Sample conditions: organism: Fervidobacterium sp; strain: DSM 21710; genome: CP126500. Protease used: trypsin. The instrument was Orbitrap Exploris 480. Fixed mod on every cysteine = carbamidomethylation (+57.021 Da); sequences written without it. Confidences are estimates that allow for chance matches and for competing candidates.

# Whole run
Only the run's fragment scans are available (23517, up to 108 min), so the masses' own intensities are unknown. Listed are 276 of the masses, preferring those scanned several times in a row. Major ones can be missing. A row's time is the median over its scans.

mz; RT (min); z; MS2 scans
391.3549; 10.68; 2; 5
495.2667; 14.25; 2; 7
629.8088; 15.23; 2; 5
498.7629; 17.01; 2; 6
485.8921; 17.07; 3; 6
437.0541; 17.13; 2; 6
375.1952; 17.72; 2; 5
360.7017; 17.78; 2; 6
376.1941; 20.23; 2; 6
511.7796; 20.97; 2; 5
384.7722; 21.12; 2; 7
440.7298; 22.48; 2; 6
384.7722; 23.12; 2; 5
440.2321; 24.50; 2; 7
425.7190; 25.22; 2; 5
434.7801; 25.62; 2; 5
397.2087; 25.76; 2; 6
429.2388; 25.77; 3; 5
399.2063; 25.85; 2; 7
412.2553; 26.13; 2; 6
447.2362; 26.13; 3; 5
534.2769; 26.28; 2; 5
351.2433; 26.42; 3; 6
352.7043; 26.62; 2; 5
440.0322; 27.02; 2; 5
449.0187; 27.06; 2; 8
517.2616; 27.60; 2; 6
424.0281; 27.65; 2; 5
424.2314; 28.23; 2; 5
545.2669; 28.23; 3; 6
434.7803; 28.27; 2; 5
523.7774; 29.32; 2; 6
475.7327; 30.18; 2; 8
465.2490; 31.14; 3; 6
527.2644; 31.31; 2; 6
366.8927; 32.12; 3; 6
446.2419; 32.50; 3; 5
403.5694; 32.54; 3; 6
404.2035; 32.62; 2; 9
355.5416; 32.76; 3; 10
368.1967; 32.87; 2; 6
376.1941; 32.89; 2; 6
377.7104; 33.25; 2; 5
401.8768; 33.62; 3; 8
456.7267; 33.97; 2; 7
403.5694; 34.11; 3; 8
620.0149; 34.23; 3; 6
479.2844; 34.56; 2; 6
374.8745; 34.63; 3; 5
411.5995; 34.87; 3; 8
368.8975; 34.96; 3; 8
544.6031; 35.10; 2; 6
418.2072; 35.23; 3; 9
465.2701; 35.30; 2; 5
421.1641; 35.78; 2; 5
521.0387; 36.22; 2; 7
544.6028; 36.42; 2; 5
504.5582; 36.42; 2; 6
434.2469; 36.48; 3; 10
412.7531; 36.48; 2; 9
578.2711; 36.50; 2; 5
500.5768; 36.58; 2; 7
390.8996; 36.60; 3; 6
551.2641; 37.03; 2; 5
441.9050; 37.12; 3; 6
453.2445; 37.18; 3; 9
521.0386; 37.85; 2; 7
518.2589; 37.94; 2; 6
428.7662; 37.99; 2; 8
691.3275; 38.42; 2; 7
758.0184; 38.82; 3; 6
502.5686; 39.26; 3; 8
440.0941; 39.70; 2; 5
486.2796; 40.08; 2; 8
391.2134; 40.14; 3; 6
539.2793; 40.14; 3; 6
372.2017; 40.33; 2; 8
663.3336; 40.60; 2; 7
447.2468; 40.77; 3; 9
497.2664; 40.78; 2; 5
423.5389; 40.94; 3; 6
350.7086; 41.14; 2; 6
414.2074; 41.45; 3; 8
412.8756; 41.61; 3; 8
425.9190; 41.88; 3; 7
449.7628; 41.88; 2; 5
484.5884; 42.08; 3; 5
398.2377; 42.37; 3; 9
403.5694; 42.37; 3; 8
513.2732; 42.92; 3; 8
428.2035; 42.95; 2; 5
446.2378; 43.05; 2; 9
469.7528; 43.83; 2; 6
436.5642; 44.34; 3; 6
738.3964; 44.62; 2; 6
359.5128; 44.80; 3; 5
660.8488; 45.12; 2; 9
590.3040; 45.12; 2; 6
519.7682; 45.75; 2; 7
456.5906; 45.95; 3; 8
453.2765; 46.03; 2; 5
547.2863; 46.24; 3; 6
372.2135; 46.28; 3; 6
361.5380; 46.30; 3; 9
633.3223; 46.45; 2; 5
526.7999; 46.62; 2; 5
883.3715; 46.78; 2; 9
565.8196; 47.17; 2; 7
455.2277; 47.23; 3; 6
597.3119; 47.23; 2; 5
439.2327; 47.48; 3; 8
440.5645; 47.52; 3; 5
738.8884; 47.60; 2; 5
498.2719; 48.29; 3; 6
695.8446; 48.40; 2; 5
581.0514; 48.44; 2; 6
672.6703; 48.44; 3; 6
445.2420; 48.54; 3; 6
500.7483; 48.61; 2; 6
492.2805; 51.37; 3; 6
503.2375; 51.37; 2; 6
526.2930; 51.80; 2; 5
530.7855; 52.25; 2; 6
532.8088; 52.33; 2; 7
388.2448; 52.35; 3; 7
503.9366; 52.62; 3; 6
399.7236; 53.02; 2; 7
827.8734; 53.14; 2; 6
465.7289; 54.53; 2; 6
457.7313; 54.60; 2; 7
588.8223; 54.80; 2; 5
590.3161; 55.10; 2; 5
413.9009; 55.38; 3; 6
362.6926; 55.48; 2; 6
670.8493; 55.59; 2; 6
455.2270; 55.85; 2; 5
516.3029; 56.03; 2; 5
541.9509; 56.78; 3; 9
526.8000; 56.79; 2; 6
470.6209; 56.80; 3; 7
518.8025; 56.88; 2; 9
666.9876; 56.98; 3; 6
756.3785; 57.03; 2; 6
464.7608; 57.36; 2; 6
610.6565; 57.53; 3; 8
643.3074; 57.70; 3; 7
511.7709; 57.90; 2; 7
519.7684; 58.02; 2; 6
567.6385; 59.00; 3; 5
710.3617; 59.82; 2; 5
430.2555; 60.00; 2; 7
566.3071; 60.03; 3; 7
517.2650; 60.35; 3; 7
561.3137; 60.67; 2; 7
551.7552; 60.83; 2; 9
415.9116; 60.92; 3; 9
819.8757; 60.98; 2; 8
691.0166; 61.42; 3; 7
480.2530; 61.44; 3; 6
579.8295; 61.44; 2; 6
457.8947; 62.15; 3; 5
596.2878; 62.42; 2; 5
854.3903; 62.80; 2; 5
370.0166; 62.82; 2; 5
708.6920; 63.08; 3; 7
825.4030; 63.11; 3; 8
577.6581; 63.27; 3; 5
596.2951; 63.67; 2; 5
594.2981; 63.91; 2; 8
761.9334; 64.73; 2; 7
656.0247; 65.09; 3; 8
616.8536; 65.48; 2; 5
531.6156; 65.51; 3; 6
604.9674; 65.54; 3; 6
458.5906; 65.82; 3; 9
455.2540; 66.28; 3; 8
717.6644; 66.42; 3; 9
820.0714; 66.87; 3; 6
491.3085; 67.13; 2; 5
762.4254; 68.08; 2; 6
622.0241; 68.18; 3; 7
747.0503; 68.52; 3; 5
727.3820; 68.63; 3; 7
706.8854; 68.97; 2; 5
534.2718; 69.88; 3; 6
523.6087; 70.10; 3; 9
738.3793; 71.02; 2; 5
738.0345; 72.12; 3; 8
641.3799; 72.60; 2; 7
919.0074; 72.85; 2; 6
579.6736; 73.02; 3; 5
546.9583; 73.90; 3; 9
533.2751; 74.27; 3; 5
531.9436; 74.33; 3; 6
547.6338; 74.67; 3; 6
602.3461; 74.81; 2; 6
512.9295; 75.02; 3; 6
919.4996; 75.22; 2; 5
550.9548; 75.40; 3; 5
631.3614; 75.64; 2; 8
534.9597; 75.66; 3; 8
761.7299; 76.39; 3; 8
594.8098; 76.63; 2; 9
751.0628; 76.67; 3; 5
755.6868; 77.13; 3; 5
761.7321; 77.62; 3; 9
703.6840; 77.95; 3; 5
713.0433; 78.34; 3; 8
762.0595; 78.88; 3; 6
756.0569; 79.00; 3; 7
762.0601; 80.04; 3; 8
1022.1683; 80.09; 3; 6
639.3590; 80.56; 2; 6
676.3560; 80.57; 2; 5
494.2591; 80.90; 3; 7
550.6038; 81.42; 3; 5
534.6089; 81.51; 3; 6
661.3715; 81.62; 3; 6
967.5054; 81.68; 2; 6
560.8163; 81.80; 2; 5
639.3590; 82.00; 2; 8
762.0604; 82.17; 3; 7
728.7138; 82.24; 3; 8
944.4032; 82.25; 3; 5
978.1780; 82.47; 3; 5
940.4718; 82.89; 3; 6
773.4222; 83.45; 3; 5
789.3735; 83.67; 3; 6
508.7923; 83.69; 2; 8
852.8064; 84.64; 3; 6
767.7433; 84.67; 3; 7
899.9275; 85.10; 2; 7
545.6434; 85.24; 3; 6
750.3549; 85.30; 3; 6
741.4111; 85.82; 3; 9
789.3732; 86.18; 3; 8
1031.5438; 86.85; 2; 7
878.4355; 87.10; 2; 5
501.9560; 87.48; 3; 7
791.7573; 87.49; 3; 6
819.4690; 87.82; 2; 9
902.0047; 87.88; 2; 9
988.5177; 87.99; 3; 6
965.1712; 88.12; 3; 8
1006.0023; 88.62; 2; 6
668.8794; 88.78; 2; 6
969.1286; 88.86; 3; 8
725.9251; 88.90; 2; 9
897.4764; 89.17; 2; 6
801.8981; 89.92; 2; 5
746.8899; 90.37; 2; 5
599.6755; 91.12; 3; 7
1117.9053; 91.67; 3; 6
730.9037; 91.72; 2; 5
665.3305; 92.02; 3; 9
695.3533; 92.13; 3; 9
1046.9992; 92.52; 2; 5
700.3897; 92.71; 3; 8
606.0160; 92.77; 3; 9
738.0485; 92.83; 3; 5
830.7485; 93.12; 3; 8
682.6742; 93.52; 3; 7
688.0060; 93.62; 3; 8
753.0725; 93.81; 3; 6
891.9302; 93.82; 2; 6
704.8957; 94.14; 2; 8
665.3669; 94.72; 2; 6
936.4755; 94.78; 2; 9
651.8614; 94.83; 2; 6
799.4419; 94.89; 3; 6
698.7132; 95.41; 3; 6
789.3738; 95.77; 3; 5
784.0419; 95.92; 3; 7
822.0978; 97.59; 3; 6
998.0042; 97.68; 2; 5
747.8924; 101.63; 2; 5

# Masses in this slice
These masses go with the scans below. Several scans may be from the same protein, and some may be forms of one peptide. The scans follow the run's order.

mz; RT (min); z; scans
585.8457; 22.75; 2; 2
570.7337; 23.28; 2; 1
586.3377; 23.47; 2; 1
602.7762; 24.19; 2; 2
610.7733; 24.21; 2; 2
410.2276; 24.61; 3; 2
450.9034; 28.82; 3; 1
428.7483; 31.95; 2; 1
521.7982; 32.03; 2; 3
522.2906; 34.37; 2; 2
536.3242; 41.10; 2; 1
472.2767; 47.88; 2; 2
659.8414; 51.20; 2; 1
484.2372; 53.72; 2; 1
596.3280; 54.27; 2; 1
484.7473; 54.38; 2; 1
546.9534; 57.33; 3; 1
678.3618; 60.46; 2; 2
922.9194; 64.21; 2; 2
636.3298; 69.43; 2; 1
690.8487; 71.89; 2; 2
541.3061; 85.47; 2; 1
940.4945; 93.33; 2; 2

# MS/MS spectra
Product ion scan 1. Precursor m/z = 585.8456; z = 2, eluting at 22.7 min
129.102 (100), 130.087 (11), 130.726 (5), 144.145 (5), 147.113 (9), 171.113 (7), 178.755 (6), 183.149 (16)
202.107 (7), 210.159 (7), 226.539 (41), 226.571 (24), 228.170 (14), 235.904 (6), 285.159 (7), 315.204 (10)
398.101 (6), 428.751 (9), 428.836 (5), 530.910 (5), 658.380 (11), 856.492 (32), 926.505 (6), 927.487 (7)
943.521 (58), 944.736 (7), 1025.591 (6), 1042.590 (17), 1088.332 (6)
Marked peaks: y1-H2O (129.10), y1-NH3 (130.09), y1 (147.11), internal GI (171.11), b2-H2O (210.16), b2 (228.17), b3 (315.20), y8 2+ (428.75), y6 (658.38), y8 (856.49), y9-NH3 (926.51), y9 (943.52), y10 (1042.59)
Peptide matches:
1. KVSPTNLNGIK: confident, 99%

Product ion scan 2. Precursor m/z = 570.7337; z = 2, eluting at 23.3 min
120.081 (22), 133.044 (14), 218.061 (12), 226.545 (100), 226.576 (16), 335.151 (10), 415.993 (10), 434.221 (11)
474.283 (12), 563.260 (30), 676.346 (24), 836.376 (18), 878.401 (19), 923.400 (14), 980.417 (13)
Marked peaks: a1 (133.04), b2 (218.06), y2 (335.15), y3 (434.22), y4 (563.26), y5 (676.35), y6 (836.38), y7 (923.40), y8 (980.42)
Peptide matches:
1. CGSCIEVCR: confident, 99%

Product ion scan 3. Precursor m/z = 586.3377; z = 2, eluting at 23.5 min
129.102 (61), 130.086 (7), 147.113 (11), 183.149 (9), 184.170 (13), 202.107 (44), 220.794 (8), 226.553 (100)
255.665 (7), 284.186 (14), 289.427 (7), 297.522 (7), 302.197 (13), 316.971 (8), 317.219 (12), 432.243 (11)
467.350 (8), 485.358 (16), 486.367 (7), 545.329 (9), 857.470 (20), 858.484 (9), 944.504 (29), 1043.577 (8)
Against scan 1, the neutral mass is about 0.98 Da heavier. Recurring here: that scan's y1. Shifted by that mass: scan 1's y8 to 857.47, y9 to 944.50, y10 to 1043.58.
Marked peaks: y1-H2O (129.10), y1-NH3 (130.09), y1 (147.11), y3 (317.22), y4 (432.24), y5 (545.33), y8 (857.47), y9 (944.50), y10 (1043.58)
Peptide matches:
1. KVSPTNLN[Deamidated]GIK: confident, 98%

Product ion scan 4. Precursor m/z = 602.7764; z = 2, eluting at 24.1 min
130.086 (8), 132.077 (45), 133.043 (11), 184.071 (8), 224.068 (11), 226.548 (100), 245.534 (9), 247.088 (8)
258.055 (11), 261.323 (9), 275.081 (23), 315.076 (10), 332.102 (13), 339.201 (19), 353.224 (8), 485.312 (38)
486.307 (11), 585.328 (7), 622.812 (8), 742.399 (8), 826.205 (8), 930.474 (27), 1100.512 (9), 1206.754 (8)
Marked peaks: y1-NH3 (130.09), immonium C(cam) (133.04), a2 (247.09), b2-NH3 (258.06), b2 (275.08), b3-NH3 (315.08), b3 (332.10), internal PLQ (339.20), y4 (485.31), y6 (742.40), y8 (930.47)
Peptide matches:
1. NCGMQEPLQK: probable, 85%

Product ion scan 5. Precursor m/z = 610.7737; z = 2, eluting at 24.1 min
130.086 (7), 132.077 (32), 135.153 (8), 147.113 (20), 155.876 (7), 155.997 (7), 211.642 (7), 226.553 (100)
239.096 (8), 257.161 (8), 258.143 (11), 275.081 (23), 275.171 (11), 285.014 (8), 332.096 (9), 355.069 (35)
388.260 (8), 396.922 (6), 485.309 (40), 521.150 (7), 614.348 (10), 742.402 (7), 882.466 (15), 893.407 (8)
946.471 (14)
Relative to scan 4, this peptide measures about 15.99 Da heavier. The peaks in common include that scan's b2, b3, y4 and y6. Moved by the same mass: that scan's y8 to 946.47.
Marked peaks: y1-NH3 (130.09), y1 (147.11), y2-H2O (257.16), y2-NH3 (258.14), b2 (275.08), y2 (275.17), b3 (332.10), y3 (388.26), y4 (485.31), y5 (614.35), y6 (742.40), y8-CH4SO (882.47), y8 (946.47)
Peptide matches:
1. NCGM[Oxidation]QEPLQK: confident, 99%

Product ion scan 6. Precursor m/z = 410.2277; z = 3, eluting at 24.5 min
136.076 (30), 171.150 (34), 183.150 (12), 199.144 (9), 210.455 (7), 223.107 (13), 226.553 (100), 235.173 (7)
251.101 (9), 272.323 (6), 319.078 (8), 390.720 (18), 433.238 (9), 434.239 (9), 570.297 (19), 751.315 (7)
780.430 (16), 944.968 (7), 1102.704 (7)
Marked peaks: immonium Y (136.08), a2 (171.15), b2 (199.14), internal YS-CO (223.11), internal YS (251.10), y8 2+ (390.72), y5 (433.24), y9 2+ (434.24), y6 (570.30), y8 (780.43)
Peptide matches:
1. VVYSPLHGTGAK: probable, 90%

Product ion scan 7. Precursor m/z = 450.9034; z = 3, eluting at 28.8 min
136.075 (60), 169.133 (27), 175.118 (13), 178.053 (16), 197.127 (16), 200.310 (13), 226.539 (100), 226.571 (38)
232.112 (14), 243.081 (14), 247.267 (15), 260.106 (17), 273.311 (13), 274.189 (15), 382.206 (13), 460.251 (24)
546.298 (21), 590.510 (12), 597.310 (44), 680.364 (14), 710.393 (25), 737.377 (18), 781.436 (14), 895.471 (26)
Marked peaks: y1 (175.12), a2 (232.11), b2 (260.11), y2 (274.19), internal PVNA (382.21), y4 (460.25), y10 2+ (546.30), y5 (597.31), y6 (710.39), y7 (781.44), y8 (895.47)
Peptide matches:
1. VCPVNAIHGEVR: confident, 99%

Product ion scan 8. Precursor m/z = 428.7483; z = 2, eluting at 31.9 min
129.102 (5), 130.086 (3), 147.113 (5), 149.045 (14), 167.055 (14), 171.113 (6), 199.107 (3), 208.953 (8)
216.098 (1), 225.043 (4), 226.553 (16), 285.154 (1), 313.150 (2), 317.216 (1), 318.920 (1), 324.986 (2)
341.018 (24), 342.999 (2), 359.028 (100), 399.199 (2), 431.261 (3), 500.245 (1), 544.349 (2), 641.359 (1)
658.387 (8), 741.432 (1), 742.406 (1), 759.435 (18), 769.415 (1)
Marked peaks: y1-H2O (129.10), y1-NH3 (130.09), y1 (147.11), a2 (171.11), b2 (199.11), a3 (285.15), b3 (313.15), y3 (317.22), internal NLNG (399.20), y4 (431.26), y5 (544.35), y6-NH3 (641.36), y6 (658.39), y7-NH3 (742.41), y7 (759.44)
Peptide matches:
1. PTNLNGIK: confident, 99%

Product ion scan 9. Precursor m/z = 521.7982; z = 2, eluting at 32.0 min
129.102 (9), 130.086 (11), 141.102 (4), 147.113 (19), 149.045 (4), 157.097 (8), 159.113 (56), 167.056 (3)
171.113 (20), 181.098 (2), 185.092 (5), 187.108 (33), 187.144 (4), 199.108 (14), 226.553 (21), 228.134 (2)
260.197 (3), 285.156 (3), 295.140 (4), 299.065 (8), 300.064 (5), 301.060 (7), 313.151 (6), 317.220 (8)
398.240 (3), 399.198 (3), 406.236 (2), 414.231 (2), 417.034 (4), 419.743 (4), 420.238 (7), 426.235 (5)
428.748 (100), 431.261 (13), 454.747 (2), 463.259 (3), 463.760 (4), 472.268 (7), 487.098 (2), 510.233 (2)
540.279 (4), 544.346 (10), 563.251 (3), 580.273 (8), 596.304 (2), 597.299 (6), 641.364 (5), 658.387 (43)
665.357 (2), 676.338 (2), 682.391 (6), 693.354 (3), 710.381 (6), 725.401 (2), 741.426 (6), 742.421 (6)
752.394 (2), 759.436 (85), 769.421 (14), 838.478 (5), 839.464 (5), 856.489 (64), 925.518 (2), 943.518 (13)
Against scan 1, this peptide measures about 128.09 Da lighter. The peaks in common include scan 1's y1, y6, y8, y8 2+ and y9. Shifted by that mass: that scan's b3 to 187.11 (b2 here).
Marked peaks: y1-H2O (129.10), y1-NH3 (130.09), y1 (147.11), internal SP-CO (157.10), a2 (159.11), internal GI (171.11), internal PT-H2O (181.10), internal SP (185.09), b2 (187.11), internal PT (199.11), internal NL (228.13), y2 (260.20), internal LNG (285.16), internal PTN-H2O (295.14), internal PTN (313.15), y3 (317.22), internal LNGI (398.24), internal NLNG (399.20), y4-NH3 (414.23), y8-H2O 2+ (419.74), y8-NH3 2+ (420.24), internal PTNL (426.24), y8 2+ (428.75), y4 (431.26), y9-H2O 2+ (463.26), y9 2+ (472.27), internal PTNLN (540.28), y5 (544.35), internal PTNLNG (597.30), y6-NH3 (641.36), y6 (658.39), y7-H2O (741.43), y7 (759.44), y8-H2O (838.48), y8-NH3 (839.46), y8 (856.49), y9-H2O (925.52), y9 (943.52)
Peptide matches:
1. VSPTNLNGIK: confident, 99%

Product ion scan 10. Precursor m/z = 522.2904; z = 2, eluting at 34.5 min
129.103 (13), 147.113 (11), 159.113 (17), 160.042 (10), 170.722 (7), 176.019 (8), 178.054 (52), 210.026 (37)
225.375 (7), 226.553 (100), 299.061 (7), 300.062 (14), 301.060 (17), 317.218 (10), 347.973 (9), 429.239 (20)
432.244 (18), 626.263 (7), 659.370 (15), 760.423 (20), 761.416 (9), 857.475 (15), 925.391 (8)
Compared with scan 9, this peptide measures about 0.98 Da heavier. Recurring here: scan 9's y1 and y3. Shifted by that mass, divided by the ion's charge: scan 9's y4 to 432.24, y6 to 659.37, y7 to 760.42, y8 to 857.48, y8 2+ to 429.24.
Marked peaks: y1-H2O (129.10), y1 (147.11), a2 (159.11), y3 (317.22), y8 2+ (429.24), y4 (432.24), y6 (659.37), y7 (760.42), y8 (857.48)
Peptide matches:
1. VSPTNLN[Deamidated]GIK: confident, 98%

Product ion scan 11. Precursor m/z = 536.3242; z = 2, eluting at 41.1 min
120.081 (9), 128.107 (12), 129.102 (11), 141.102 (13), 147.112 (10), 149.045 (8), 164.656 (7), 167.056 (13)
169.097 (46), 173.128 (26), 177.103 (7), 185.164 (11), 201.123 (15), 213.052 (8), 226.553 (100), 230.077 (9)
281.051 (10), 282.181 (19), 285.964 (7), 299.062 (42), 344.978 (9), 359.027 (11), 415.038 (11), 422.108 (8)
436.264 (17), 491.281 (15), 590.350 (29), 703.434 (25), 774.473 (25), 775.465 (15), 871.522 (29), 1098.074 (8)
Marked peaks: y1-H2O (129.10), y1 (147.11), a2 (173.13), b2 (201.12), internal PAI (282.18), y9 2+ (436.26), y5 (491.28), y6 (590.35), y7 (703.43), y8 (774.47), y9 (871.52)
Peptide matches:
1. VTPAIVGSVTK: confident, 99%

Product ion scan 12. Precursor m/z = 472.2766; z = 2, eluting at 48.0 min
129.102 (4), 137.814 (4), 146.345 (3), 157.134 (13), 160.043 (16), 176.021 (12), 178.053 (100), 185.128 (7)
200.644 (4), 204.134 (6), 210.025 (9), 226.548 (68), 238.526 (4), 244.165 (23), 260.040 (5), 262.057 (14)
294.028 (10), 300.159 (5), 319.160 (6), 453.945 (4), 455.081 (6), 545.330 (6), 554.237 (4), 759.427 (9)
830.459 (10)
Marked peaks: y1-H2O (129.10), a2 (157.13), b2 (185.13), y2 (204.13), b3 (300.16), y3 (319.16), y5 (545.33), y7 (759.43), y8 (830.46)
Peptide matches:
1. IADVLIDGK: confident, 99%

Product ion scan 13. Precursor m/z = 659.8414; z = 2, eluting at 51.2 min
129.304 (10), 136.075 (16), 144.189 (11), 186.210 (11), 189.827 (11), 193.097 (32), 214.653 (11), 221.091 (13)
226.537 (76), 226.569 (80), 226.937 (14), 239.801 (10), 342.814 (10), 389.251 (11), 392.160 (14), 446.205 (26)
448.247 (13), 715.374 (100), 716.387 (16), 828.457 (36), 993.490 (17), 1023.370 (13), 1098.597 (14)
Marked peaks: immonium Y (136.08), a2 (193.10), b2 (221.09), y3 (389.25), b4 (392.16), y6 (715.37), y7 (828.46), y10 (1098.60)
Peptide matches:
1. GYNGVIPNDTLR: probable, 90%

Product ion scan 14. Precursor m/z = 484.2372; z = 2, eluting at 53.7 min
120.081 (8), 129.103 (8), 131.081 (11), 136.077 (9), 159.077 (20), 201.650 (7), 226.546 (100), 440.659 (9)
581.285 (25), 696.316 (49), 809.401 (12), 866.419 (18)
Marked peaks: immonium F (120.08), a2 (131.08), b2 (159.08), y4 (581.29), y5 (696.32), y6 (809.40), y7 (866.42)
Peptide matches:
1. TGLDFQMR: confident, 99%

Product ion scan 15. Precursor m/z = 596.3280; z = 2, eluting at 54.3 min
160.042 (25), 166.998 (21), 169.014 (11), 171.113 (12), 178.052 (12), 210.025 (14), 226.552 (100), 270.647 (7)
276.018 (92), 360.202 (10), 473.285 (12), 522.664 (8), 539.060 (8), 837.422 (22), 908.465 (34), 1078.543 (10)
Marked peaks: b2 (171.11), y4 (360.20), y5 (473.29), y8 (837.42), y9 (908.47), y11 (1078.54)
Peptide matches:
1. IGIASNYLGAGR: possible, 50%
2. IGLASNYLGAGR: possible, 50%
The sequence fits with Ile and with Leu.

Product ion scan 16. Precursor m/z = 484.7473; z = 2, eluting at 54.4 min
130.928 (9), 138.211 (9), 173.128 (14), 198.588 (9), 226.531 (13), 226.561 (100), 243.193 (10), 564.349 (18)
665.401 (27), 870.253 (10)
Marked peaks: y4 (564.35), y5 (665.40)
Peptide matches:
1. GDMTYILR: probable, 90%

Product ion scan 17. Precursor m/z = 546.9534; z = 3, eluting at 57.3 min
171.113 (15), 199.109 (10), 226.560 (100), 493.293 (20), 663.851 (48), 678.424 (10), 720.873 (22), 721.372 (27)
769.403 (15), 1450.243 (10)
Marked peaks: a2 (171.11), b2 (199.11), y8 2+ (493.29), y11 2+ (663.85), y12 2+ (720.87), y12 2+ isotope (721.37), y13 2+ (769.40)
Peptide matches:
1. TPNPEDDRALELLR: probable, 90%

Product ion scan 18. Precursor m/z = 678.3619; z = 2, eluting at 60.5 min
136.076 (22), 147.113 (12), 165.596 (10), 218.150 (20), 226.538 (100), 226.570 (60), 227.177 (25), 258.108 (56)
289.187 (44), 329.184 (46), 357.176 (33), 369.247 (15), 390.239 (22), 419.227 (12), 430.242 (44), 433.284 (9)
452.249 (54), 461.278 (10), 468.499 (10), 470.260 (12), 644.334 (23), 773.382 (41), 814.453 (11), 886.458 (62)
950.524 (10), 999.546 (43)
Marked peaks: internal IL (227.18), b3 (258.11), a4 (329.18), b4 (357.18), y4 (430.24), b5-H2O (452.25), b5 (470.26), y6 (644.33), y7 (773.38), y8 (886.46), y9 (999.55)
Peptide matches:
1. AADVILEVDTPGR: confident, 99%

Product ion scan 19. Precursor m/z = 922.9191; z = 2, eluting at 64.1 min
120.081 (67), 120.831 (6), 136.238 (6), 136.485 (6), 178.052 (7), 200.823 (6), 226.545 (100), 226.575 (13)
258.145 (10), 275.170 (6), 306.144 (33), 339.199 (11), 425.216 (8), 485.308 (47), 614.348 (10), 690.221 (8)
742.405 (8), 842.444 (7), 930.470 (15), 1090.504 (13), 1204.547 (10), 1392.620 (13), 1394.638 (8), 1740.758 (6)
Compared with scan 4, this peptide measures about 640.29 Da heavier. Recurring here: scan 4's y4, y6 and y8.
Marked peaks: immonium F (120.08), y2-NH3 (258.15), y2 (275.17), b3 (306.14), internal PLQ (339.20), y4 (485.31), y5 (614.35), y6 (742.41), y8 (930.47), y9 (1090.50), y10 (1204.55), y12 (1392.62)
Peptide matches:
1. TGFFSTNCGMQEPLQK: confident, 99%

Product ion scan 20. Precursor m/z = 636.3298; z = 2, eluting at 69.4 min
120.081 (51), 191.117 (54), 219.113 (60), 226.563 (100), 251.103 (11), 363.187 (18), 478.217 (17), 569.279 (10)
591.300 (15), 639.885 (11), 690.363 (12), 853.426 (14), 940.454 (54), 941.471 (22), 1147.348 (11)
Marked peaks: immonium F (120.08), a2 (191.12), b2 (219.11), internal SY (251.10), y3 (363.19), y4 (478.22), y5 (591.30), y6 (690.36), y7 (853.43), y8 (940.45)
Peptide matches:
1. AFISYVIDSEK: confident, 99%

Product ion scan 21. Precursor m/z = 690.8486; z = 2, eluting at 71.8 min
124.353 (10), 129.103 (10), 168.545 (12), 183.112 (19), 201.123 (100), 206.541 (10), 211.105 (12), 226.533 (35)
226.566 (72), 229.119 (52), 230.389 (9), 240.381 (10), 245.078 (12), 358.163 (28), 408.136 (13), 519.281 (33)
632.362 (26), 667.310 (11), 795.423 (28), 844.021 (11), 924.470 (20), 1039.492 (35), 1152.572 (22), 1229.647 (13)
Marked peaks: y1-H2O (129.10), a2 (201.12), b2-H2O (211.11), b2 (229.12), internal DE (245.08), internal LDE (358.16), y5 (519.28), y6 (632.36), y7 (795.42), y8 (924.47), y9 (1039.49), y10 (1152.57)
Peptide matches:
1. EVLDEYISDVAK: confident, 99%

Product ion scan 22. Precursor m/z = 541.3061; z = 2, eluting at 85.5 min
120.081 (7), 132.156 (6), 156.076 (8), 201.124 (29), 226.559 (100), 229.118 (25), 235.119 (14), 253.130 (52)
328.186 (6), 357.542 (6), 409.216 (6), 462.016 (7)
Marked peaks: immonium F (120.08), y1 (156.08), a2 (201.12), b2 (229.12), y2-H2O (235.12), y2 (253.13), b3 (328.19), y4 (409.22)
Peptide matches:
1. DIVFVVGVPH: confident, 99%

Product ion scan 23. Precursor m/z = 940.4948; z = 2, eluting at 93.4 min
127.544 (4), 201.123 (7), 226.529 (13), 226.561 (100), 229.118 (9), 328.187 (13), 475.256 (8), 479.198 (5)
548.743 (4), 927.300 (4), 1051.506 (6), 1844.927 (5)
Relative to scan 22, this peptide measures about 798.38 Da heavier. The peaks in common include scan 22's b2 and b3. Shifted by that mass: that scan's y2 to 1051.51 (y10 here).
Marked peaks: a2 (201.12), b2 (229.12), b3 (328.19), b4 (475.26), y10 (1051.51)
Peptide matches:
1. DIVFVVGVPHEDPAVISS: possible, 60%

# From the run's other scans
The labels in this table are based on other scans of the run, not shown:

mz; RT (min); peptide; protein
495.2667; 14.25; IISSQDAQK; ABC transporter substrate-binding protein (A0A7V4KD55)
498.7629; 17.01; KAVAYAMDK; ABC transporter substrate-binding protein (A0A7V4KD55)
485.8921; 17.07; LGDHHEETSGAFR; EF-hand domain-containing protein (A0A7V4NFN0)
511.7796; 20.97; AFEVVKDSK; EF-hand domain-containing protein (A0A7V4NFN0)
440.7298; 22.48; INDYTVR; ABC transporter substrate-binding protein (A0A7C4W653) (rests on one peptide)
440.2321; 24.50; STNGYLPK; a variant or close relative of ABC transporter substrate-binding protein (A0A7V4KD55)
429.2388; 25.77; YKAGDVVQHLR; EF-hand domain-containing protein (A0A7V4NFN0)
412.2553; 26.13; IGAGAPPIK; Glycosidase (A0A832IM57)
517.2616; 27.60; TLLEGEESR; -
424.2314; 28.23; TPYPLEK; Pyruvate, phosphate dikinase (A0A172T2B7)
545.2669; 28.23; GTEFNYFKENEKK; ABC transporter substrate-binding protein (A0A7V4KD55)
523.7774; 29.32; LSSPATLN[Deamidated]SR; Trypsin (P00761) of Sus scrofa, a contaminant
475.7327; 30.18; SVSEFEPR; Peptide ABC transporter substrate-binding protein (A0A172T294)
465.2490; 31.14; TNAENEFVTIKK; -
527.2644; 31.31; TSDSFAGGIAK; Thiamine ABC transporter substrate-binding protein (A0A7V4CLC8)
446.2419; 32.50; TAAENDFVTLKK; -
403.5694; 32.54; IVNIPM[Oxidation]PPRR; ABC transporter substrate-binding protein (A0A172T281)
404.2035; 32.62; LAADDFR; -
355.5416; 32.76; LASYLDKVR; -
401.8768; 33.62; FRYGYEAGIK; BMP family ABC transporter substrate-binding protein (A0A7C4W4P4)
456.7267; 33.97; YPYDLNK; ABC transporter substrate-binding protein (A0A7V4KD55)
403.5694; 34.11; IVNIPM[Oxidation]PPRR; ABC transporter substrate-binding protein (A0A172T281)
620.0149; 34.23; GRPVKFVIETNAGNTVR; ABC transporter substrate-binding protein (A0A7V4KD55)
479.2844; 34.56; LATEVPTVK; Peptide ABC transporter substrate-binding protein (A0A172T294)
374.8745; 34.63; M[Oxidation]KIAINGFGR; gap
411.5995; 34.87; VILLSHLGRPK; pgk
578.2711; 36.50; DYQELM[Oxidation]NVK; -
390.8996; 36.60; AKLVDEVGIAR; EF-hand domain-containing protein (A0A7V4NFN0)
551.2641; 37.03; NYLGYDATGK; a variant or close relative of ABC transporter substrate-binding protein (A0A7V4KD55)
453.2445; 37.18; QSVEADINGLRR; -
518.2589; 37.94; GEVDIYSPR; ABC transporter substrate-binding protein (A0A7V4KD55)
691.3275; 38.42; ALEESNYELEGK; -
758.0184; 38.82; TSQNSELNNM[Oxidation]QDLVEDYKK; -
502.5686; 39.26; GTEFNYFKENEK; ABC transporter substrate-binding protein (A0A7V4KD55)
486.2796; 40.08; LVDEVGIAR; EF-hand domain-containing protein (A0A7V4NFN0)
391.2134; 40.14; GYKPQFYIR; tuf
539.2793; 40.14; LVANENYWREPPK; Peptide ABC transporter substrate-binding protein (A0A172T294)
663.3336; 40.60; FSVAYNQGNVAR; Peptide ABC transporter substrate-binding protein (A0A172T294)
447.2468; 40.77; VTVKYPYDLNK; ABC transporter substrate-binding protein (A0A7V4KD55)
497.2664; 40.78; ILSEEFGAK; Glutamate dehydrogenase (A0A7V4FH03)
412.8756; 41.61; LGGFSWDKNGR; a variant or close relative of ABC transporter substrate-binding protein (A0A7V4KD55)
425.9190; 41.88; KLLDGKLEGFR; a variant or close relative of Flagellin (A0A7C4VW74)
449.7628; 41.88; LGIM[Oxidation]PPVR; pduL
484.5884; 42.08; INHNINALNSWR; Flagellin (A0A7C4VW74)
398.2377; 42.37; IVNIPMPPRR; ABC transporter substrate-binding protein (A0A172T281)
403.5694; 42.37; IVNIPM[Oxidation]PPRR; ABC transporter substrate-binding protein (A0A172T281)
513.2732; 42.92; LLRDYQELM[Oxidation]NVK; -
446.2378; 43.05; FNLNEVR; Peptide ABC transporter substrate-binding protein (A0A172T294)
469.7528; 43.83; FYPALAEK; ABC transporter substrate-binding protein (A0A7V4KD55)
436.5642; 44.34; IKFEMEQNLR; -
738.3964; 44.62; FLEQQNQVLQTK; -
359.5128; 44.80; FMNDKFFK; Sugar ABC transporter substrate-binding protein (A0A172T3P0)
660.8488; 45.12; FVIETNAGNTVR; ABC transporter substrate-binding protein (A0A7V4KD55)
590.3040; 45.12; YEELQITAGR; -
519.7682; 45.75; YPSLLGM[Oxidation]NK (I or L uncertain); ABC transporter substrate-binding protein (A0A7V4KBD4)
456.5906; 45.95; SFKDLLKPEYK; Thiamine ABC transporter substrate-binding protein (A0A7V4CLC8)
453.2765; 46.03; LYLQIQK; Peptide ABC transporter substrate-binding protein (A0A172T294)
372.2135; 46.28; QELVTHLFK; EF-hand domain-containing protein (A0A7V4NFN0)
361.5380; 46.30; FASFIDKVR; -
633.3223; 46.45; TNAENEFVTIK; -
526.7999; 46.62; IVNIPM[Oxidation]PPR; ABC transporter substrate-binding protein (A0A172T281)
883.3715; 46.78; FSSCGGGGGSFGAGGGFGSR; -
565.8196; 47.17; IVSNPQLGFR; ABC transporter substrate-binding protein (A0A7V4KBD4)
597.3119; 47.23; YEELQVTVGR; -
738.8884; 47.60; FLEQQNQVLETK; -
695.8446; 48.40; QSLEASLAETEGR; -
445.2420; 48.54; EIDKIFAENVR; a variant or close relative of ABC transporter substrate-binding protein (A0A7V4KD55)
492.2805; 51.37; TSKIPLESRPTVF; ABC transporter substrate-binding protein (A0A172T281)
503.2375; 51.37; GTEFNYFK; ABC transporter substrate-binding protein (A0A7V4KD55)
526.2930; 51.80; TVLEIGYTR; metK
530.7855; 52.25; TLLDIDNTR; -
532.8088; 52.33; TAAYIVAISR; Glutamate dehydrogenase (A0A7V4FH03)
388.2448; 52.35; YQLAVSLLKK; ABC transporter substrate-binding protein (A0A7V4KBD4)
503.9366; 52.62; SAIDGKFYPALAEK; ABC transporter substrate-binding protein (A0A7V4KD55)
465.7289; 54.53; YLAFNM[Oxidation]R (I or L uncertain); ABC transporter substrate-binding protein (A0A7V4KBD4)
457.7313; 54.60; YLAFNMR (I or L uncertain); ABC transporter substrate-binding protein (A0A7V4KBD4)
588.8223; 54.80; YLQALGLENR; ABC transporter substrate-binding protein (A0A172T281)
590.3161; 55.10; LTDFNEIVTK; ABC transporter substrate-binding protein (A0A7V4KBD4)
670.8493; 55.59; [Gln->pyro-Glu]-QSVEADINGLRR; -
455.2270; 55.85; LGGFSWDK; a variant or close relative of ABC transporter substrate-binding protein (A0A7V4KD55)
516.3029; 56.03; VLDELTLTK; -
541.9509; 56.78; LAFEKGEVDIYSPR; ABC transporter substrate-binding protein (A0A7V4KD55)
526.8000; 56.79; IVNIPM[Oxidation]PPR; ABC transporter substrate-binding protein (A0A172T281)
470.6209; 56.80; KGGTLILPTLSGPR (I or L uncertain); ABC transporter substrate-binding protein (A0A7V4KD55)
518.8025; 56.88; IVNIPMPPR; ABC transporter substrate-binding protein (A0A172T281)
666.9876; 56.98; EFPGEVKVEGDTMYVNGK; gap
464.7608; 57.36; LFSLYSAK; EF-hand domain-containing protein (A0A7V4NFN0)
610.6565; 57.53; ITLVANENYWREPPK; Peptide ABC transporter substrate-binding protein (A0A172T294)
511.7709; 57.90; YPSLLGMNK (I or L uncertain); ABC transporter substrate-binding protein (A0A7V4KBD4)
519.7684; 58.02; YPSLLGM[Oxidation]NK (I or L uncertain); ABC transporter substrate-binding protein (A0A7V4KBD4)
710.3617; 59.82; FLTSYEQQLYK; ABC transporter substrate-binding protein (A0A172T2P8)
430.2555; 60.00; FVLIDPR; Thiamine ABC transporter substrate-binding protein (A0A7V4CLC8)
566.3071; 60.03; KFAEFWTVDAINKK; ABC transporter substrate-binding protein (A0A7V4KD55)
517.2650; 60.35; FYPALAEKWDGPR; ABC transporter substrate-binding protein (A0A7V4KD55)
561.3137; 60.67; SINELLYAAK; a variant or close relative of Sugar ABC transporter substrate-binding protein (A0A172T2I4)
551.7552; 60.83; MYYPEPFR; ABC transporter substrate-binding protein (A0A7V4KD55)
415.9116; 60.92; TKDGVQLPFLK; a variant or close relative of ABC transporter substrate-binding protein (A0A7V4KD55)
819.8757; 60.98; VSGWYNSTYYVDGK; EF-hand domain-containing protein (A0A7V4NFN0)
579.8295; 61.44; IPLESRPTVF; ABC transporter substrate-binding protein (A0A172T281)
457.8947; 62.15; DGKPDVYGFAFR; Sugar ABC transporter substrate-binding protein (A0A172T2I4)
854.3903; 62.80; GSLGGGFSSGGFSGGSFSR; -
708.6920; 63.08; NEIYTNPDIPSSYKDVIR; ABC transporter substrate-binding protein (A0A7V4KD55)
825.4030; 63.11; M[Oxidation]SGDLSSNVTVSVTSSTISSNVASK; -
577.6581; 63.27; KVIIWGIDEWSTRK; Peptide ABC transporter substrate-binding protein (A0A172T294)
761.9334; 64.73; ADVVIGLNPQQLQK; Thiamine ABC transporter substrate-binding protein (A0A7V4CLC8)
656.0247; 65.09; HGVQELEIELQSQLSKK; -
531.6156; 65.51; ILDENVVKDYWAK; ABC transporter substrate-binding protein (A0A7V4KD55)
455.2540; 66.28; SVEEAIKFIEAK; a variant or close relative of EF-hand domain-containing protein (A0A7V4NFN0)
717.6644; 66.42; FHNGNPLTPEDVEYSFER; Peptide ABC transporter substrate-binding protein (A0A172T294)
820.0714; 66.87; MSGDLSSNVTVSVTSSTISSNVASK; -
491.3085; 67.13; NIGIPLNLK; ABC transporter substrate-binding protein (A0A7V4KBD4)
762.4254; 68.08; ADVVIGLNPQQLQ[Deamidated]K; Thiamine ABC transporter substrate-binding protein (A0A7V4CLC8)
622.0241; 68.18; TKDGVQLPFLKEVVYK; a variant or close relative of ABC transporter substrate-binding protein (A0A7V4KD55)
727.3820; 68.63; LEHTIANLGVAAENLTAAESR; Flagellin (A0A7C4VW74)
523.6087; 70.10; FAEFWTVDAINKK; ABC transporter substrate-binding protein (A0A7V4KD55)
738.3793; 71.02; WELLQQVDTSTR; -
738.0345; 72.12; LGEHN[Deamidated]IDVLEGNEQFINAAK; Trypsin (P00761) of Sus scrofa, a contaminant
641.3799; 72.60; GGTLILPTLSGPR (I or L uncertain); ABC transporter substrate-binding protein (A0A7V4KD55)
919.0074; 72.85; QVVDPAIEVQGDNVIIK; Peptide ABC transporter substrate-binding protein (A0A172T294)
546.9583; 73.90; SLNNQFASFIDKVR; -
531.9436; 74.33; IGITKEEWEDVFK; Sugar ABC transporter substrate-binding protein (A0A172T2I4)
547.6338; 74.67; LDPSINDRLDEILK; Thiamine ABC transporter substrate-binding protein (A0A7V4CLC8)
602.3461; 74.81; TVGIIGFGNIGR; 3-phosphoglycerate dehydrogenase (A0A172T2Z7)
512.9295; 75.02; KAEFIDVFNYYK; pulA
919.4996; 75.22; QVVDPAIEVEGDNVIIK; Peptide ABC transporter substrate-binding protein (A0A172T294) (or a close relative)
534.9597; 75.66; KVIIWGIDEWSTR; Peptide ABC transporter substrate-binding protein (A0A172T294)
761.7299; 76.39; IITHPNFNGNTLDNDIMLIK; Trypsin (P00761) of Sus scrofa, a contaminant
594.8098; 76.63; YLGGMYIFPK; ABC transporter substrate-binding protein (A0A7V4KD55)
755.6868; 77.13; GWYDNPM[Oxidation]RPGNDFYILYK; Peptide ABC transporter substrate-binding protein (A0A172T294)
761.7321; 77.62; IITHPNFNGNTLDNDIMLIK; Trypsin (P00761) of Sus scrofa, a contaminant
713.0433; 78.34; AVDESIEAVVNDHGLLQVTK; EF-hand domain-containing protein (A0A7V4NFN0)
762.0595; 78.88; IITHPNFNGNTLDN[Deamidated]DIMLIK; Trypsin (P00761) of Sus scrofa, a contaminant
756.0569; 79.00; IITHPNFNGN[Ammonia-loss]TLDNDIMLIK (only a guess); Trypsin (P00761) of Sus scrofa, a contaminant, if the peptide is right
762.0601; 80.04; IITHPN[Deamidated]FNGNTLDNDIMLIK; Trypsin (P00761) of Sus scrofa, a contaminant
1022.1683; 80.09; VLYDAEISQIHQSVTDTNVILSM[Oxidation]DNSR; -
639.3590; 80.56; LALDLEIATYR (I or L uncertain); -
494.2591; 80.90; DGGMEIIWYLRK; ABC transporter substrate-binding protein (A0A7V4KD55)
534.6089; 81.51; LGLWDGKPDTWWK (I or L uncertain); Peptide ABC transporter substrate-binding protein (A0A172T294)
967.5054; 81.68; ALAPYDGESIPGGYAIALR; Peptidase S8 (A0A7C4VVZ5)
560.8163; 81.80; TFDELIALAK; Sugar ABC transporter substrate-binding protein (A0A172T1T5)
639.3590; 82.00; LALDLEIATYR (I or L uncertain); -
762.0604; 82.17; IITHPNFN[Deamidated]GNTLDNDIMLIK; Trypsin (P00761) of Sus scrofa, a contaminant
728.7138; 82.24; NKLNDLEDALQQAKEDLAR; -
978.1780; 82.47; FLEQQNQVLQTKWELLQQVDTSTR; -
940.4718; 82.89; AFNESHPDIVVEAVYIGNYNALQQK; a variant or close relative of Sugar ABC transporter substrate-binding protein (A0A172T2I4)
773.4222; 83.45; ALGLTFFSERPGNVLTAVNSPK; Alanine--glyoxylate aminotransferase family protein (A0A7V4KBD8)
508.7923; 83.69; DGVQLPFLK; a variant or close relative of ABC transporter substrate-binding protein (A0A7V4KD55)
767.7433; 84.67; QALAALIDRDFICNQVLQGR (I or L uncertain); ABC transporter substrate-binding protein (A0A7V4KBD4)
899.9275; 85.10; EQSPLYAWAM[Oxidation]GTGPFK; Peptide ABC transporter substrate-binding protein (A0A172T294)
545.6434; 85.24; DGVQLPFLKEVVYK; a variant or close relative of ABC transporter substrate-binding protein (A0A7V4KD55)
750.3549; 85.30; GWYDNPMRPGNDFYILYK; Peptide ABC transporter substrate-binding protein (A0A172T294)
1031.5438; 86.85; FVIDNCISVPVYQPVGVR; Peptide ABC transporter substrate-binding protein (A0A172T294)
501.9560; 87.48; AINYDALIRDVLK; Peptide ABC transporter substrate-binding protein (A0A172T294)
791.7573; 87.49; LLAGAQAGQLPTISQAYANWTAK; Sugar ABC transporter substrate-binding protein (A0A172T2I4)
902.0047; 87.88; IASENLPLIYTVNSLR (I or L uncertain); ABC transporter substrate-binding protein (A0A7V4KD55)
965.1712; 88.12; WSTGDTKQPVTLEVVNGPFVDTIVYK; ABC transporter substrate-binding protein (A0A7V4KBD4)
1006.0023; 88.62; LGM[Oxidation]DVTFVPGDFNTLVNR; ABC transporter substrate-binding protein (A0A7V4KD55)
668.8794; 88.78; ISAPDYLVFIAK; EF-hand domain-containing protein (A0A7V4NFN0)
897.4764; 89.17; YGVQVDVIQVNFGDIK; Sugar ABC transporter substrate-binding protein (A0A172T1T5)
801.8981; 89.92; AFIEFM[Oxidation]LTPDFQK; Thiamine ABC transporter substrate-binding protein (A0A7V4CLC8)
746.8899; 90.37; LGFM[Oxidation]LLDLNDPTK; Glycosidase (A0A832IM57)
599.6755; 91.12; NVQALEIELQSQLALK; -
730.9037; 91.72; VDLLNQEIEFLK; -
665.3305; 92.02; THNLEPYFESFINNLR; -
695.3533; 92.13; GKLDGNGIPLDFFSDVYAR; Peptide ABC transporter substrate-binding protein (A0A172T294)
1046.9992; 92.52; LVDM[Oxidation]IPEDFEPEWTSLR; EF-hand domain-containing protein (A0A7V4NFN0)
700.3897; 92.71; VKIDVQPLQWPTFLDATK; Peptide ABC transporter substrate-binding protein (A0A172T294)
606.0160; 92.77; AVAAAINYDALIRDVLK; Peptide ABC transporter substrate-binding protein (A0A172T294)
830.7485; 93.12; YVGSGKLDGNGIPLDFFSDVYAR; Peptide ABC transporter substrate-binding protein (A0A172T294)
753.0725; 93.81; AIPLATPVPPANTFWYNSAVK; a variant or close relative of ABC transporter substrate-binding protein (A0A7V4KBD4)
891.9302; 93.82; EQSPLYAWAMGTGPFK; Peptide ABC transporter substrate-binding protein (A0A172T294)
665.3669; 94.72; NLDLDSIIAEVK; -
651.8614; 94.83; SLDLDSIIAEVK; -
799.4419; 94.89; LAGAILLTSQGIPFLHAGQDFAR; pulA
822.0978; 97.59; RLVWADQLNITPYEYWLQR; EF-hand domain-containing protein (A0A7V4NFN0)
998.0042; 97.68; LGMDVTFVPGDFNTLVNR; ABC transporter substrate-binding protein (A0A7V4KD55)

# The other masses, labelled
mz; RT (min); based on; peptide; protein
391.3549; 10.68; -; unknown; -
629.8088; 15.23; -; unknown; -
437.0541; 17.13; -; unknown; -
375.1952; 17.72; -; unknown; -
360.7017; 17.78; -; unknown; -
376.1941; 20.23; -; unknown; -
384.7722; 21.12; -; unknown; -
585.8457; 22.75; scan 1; KVSPTNLNGIK; Lipoprotein (A0A172T3G8)
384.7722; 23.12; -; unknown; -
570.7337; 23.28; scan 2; CGSCIEVCR; nuoF
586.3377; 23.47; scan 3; KVSPTNLN[Deamidated]GIK; Lipoprotein (A0A172T3G8)
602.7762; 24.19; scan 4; NCGMQEPLQK; Lipoprotein (A0A172T3G8)
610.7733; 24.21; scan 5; NCGM[Oxidation]QEPLQK; Lipoprotein (A0A172T3G8)
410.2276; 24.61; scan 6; VVYSPLHGTGAK; Phospho-sugar mutase (A0A832IIQ0)
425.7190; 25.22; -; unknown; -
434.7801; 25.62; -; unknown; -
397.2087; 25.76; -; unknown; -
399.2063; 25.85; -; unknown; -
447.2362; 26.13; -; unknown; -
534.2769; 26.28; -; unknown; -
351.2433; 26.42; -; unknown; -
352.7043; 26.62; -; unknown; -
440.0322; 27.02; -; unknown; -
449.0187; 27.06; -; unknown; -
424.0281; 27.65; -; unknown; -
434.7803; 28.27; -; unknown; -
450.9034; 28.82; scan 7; VCPVNAIHGEVR; nuoF
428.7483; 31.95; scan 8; PTNLNGIK; Lipoprotein (A0A172T3G8)
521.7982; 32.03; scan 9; VSPTNLNGIK; Lipoprotein (A0A172T3G8)
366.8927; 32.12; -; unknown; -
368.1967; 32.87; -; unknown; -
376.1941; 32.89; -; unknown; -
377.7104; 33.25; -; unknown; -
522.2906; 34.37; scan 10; VSPTNLN[Deamidated]GIK; Lipoprotein (A0A172T3G8)
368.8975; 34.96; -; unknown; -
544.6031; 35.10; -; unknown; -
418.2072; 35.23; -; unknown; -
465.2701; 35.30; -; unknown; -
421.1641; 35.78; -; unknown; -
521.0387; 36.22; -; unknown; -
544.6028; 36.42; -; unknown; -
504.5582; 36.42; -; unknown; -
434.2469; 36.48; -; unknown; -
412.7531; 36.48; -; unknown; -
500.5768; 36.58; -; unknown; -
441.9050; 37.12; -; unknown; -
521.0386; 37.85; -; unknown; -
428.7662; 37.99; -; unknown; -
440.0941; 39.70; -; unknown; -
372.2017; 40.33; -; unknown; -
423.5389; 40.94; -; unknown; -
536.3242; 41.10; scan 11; VTPAIVGSVTK; nuoF
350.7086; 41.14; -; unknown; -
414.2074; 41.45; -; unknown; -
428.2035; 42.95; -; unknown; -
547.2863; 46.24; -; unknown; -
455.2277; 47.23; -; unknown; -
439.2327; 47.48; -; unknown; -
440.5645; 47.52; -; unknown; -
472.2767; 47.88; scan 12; IADVLIDGK; TIGR00725 family protein (A0A172T591)
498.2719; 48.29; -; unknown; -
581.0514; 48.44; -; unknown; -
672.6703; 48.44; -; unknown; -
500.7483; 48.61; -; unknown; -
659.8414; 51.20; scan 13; GYNGVIPNDTLR; Phospho-sugar mutase (A0A832IIQ0)
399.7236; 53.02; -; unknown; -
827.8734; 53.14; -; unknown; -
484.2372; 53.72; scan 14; TGLDFQMR; TIGR00725 family protein (A0A172T591)
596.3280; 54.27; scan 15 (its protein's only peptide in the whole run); IGIASNYLGAGR (I or L uncertain); deoA (rests on one peptide)
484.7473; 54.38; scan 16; GDMTYILR; Lipoprotein (A0A172T3G8)
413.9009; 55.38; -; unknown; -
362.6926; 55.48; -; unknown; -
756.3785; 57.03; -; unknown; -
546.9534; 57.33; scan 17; TPNPEDDRALELLR; a variant or close relative of Phospho-sugar mutase (A0A832IIQ0)
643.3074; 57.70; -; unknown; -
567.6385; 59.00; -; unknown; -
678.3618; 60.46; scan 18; AADVILEVDTPGR; Lipoprotein (A0A172T3G8)
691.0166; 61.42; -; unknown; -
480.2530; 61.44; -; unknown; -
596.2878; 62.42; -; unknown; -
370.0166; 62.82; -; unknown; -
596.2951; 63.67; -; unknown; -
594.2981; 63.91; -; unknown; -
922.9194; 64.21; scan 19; TGFFSTNCGMQEPLQK; Lipoprotein (A0A172T3G8)
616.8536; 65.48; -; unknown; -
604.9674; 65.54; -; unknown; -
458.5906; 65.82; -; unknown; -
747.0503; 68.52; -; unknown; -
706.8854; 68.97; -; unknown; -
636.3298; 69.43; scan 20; AFISYVIDSEK; nuoF
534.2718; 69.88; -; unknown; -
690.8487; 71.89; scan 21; EVLDEYISDVAK; Phospho-sugar mutase (A0A832IIQ0)
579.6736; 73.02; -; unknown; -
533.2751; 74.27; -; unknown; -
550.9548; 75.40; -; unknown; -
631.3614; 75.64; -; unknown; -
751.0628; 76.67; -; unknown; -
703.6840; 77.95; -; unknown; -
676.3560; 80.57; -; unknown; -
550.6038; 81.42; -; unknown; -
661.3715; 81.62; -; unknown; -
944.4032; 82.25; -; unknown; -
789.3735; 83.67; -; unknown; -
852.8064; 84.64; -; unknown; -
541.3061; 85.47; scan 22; DIVFVVGVPH; Lipoprotein (A0A172T3G8)
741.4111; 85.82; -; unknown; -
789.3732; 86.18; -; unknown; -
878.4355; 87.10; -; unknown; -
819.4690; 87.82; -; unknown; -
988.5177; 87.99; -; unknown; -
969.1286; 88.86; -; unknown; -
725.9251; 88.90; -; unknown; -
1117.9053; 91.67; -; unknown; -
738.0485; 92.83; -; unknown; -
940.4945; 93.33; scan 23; DIVFVVGVPHEDPAVISS (uncertain); Lipoprotein (A0A172T3G8), if the peptide is right
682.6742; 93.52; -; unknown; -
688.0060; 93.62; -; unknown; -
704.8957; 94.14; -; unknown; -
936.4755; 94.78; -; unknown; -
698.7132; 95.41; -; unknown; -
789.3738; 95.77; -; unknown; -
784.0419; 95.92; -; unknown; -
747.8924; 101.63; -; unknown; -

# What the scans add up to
- Scans 1, 3, 4, 5, 8, 9, 10, 16, 18, 19 and 22: 8 peptides of Lipoprotein (JM64_05770, A0A172T3G8, Fervidobacterium pennivorans). These scans cover residues 107-116, 125-137, 221-236, 271-278 and 319-329 of its 371 residues. Scan 23 may belong here too.
- Scans 2, 7, 11 and 20: 4 peptides of NADH-quinone oxidoreductase subunit NuoF (nuoF, A0A7V4KEB1, Fervidobacterium pennivorans). These scans cover residues 540-550, 560-571, 584-592 and 599-609 of its 609 residues.
- Scans 6, 13, 17 and 21: 4 peptides of Phospho-sugar mutase (ENL60_02480, A0A832IIQ0, Fervidobacterium pennivorans) or of its close relatives.
- Scans 12 and 14: 2 peptides of TIGR00725 family protein (JM64_09380, A0A172T591, Fervidobacterium pennivorans). These scans cover residues 87-94 and 141-149 of its 177 residues.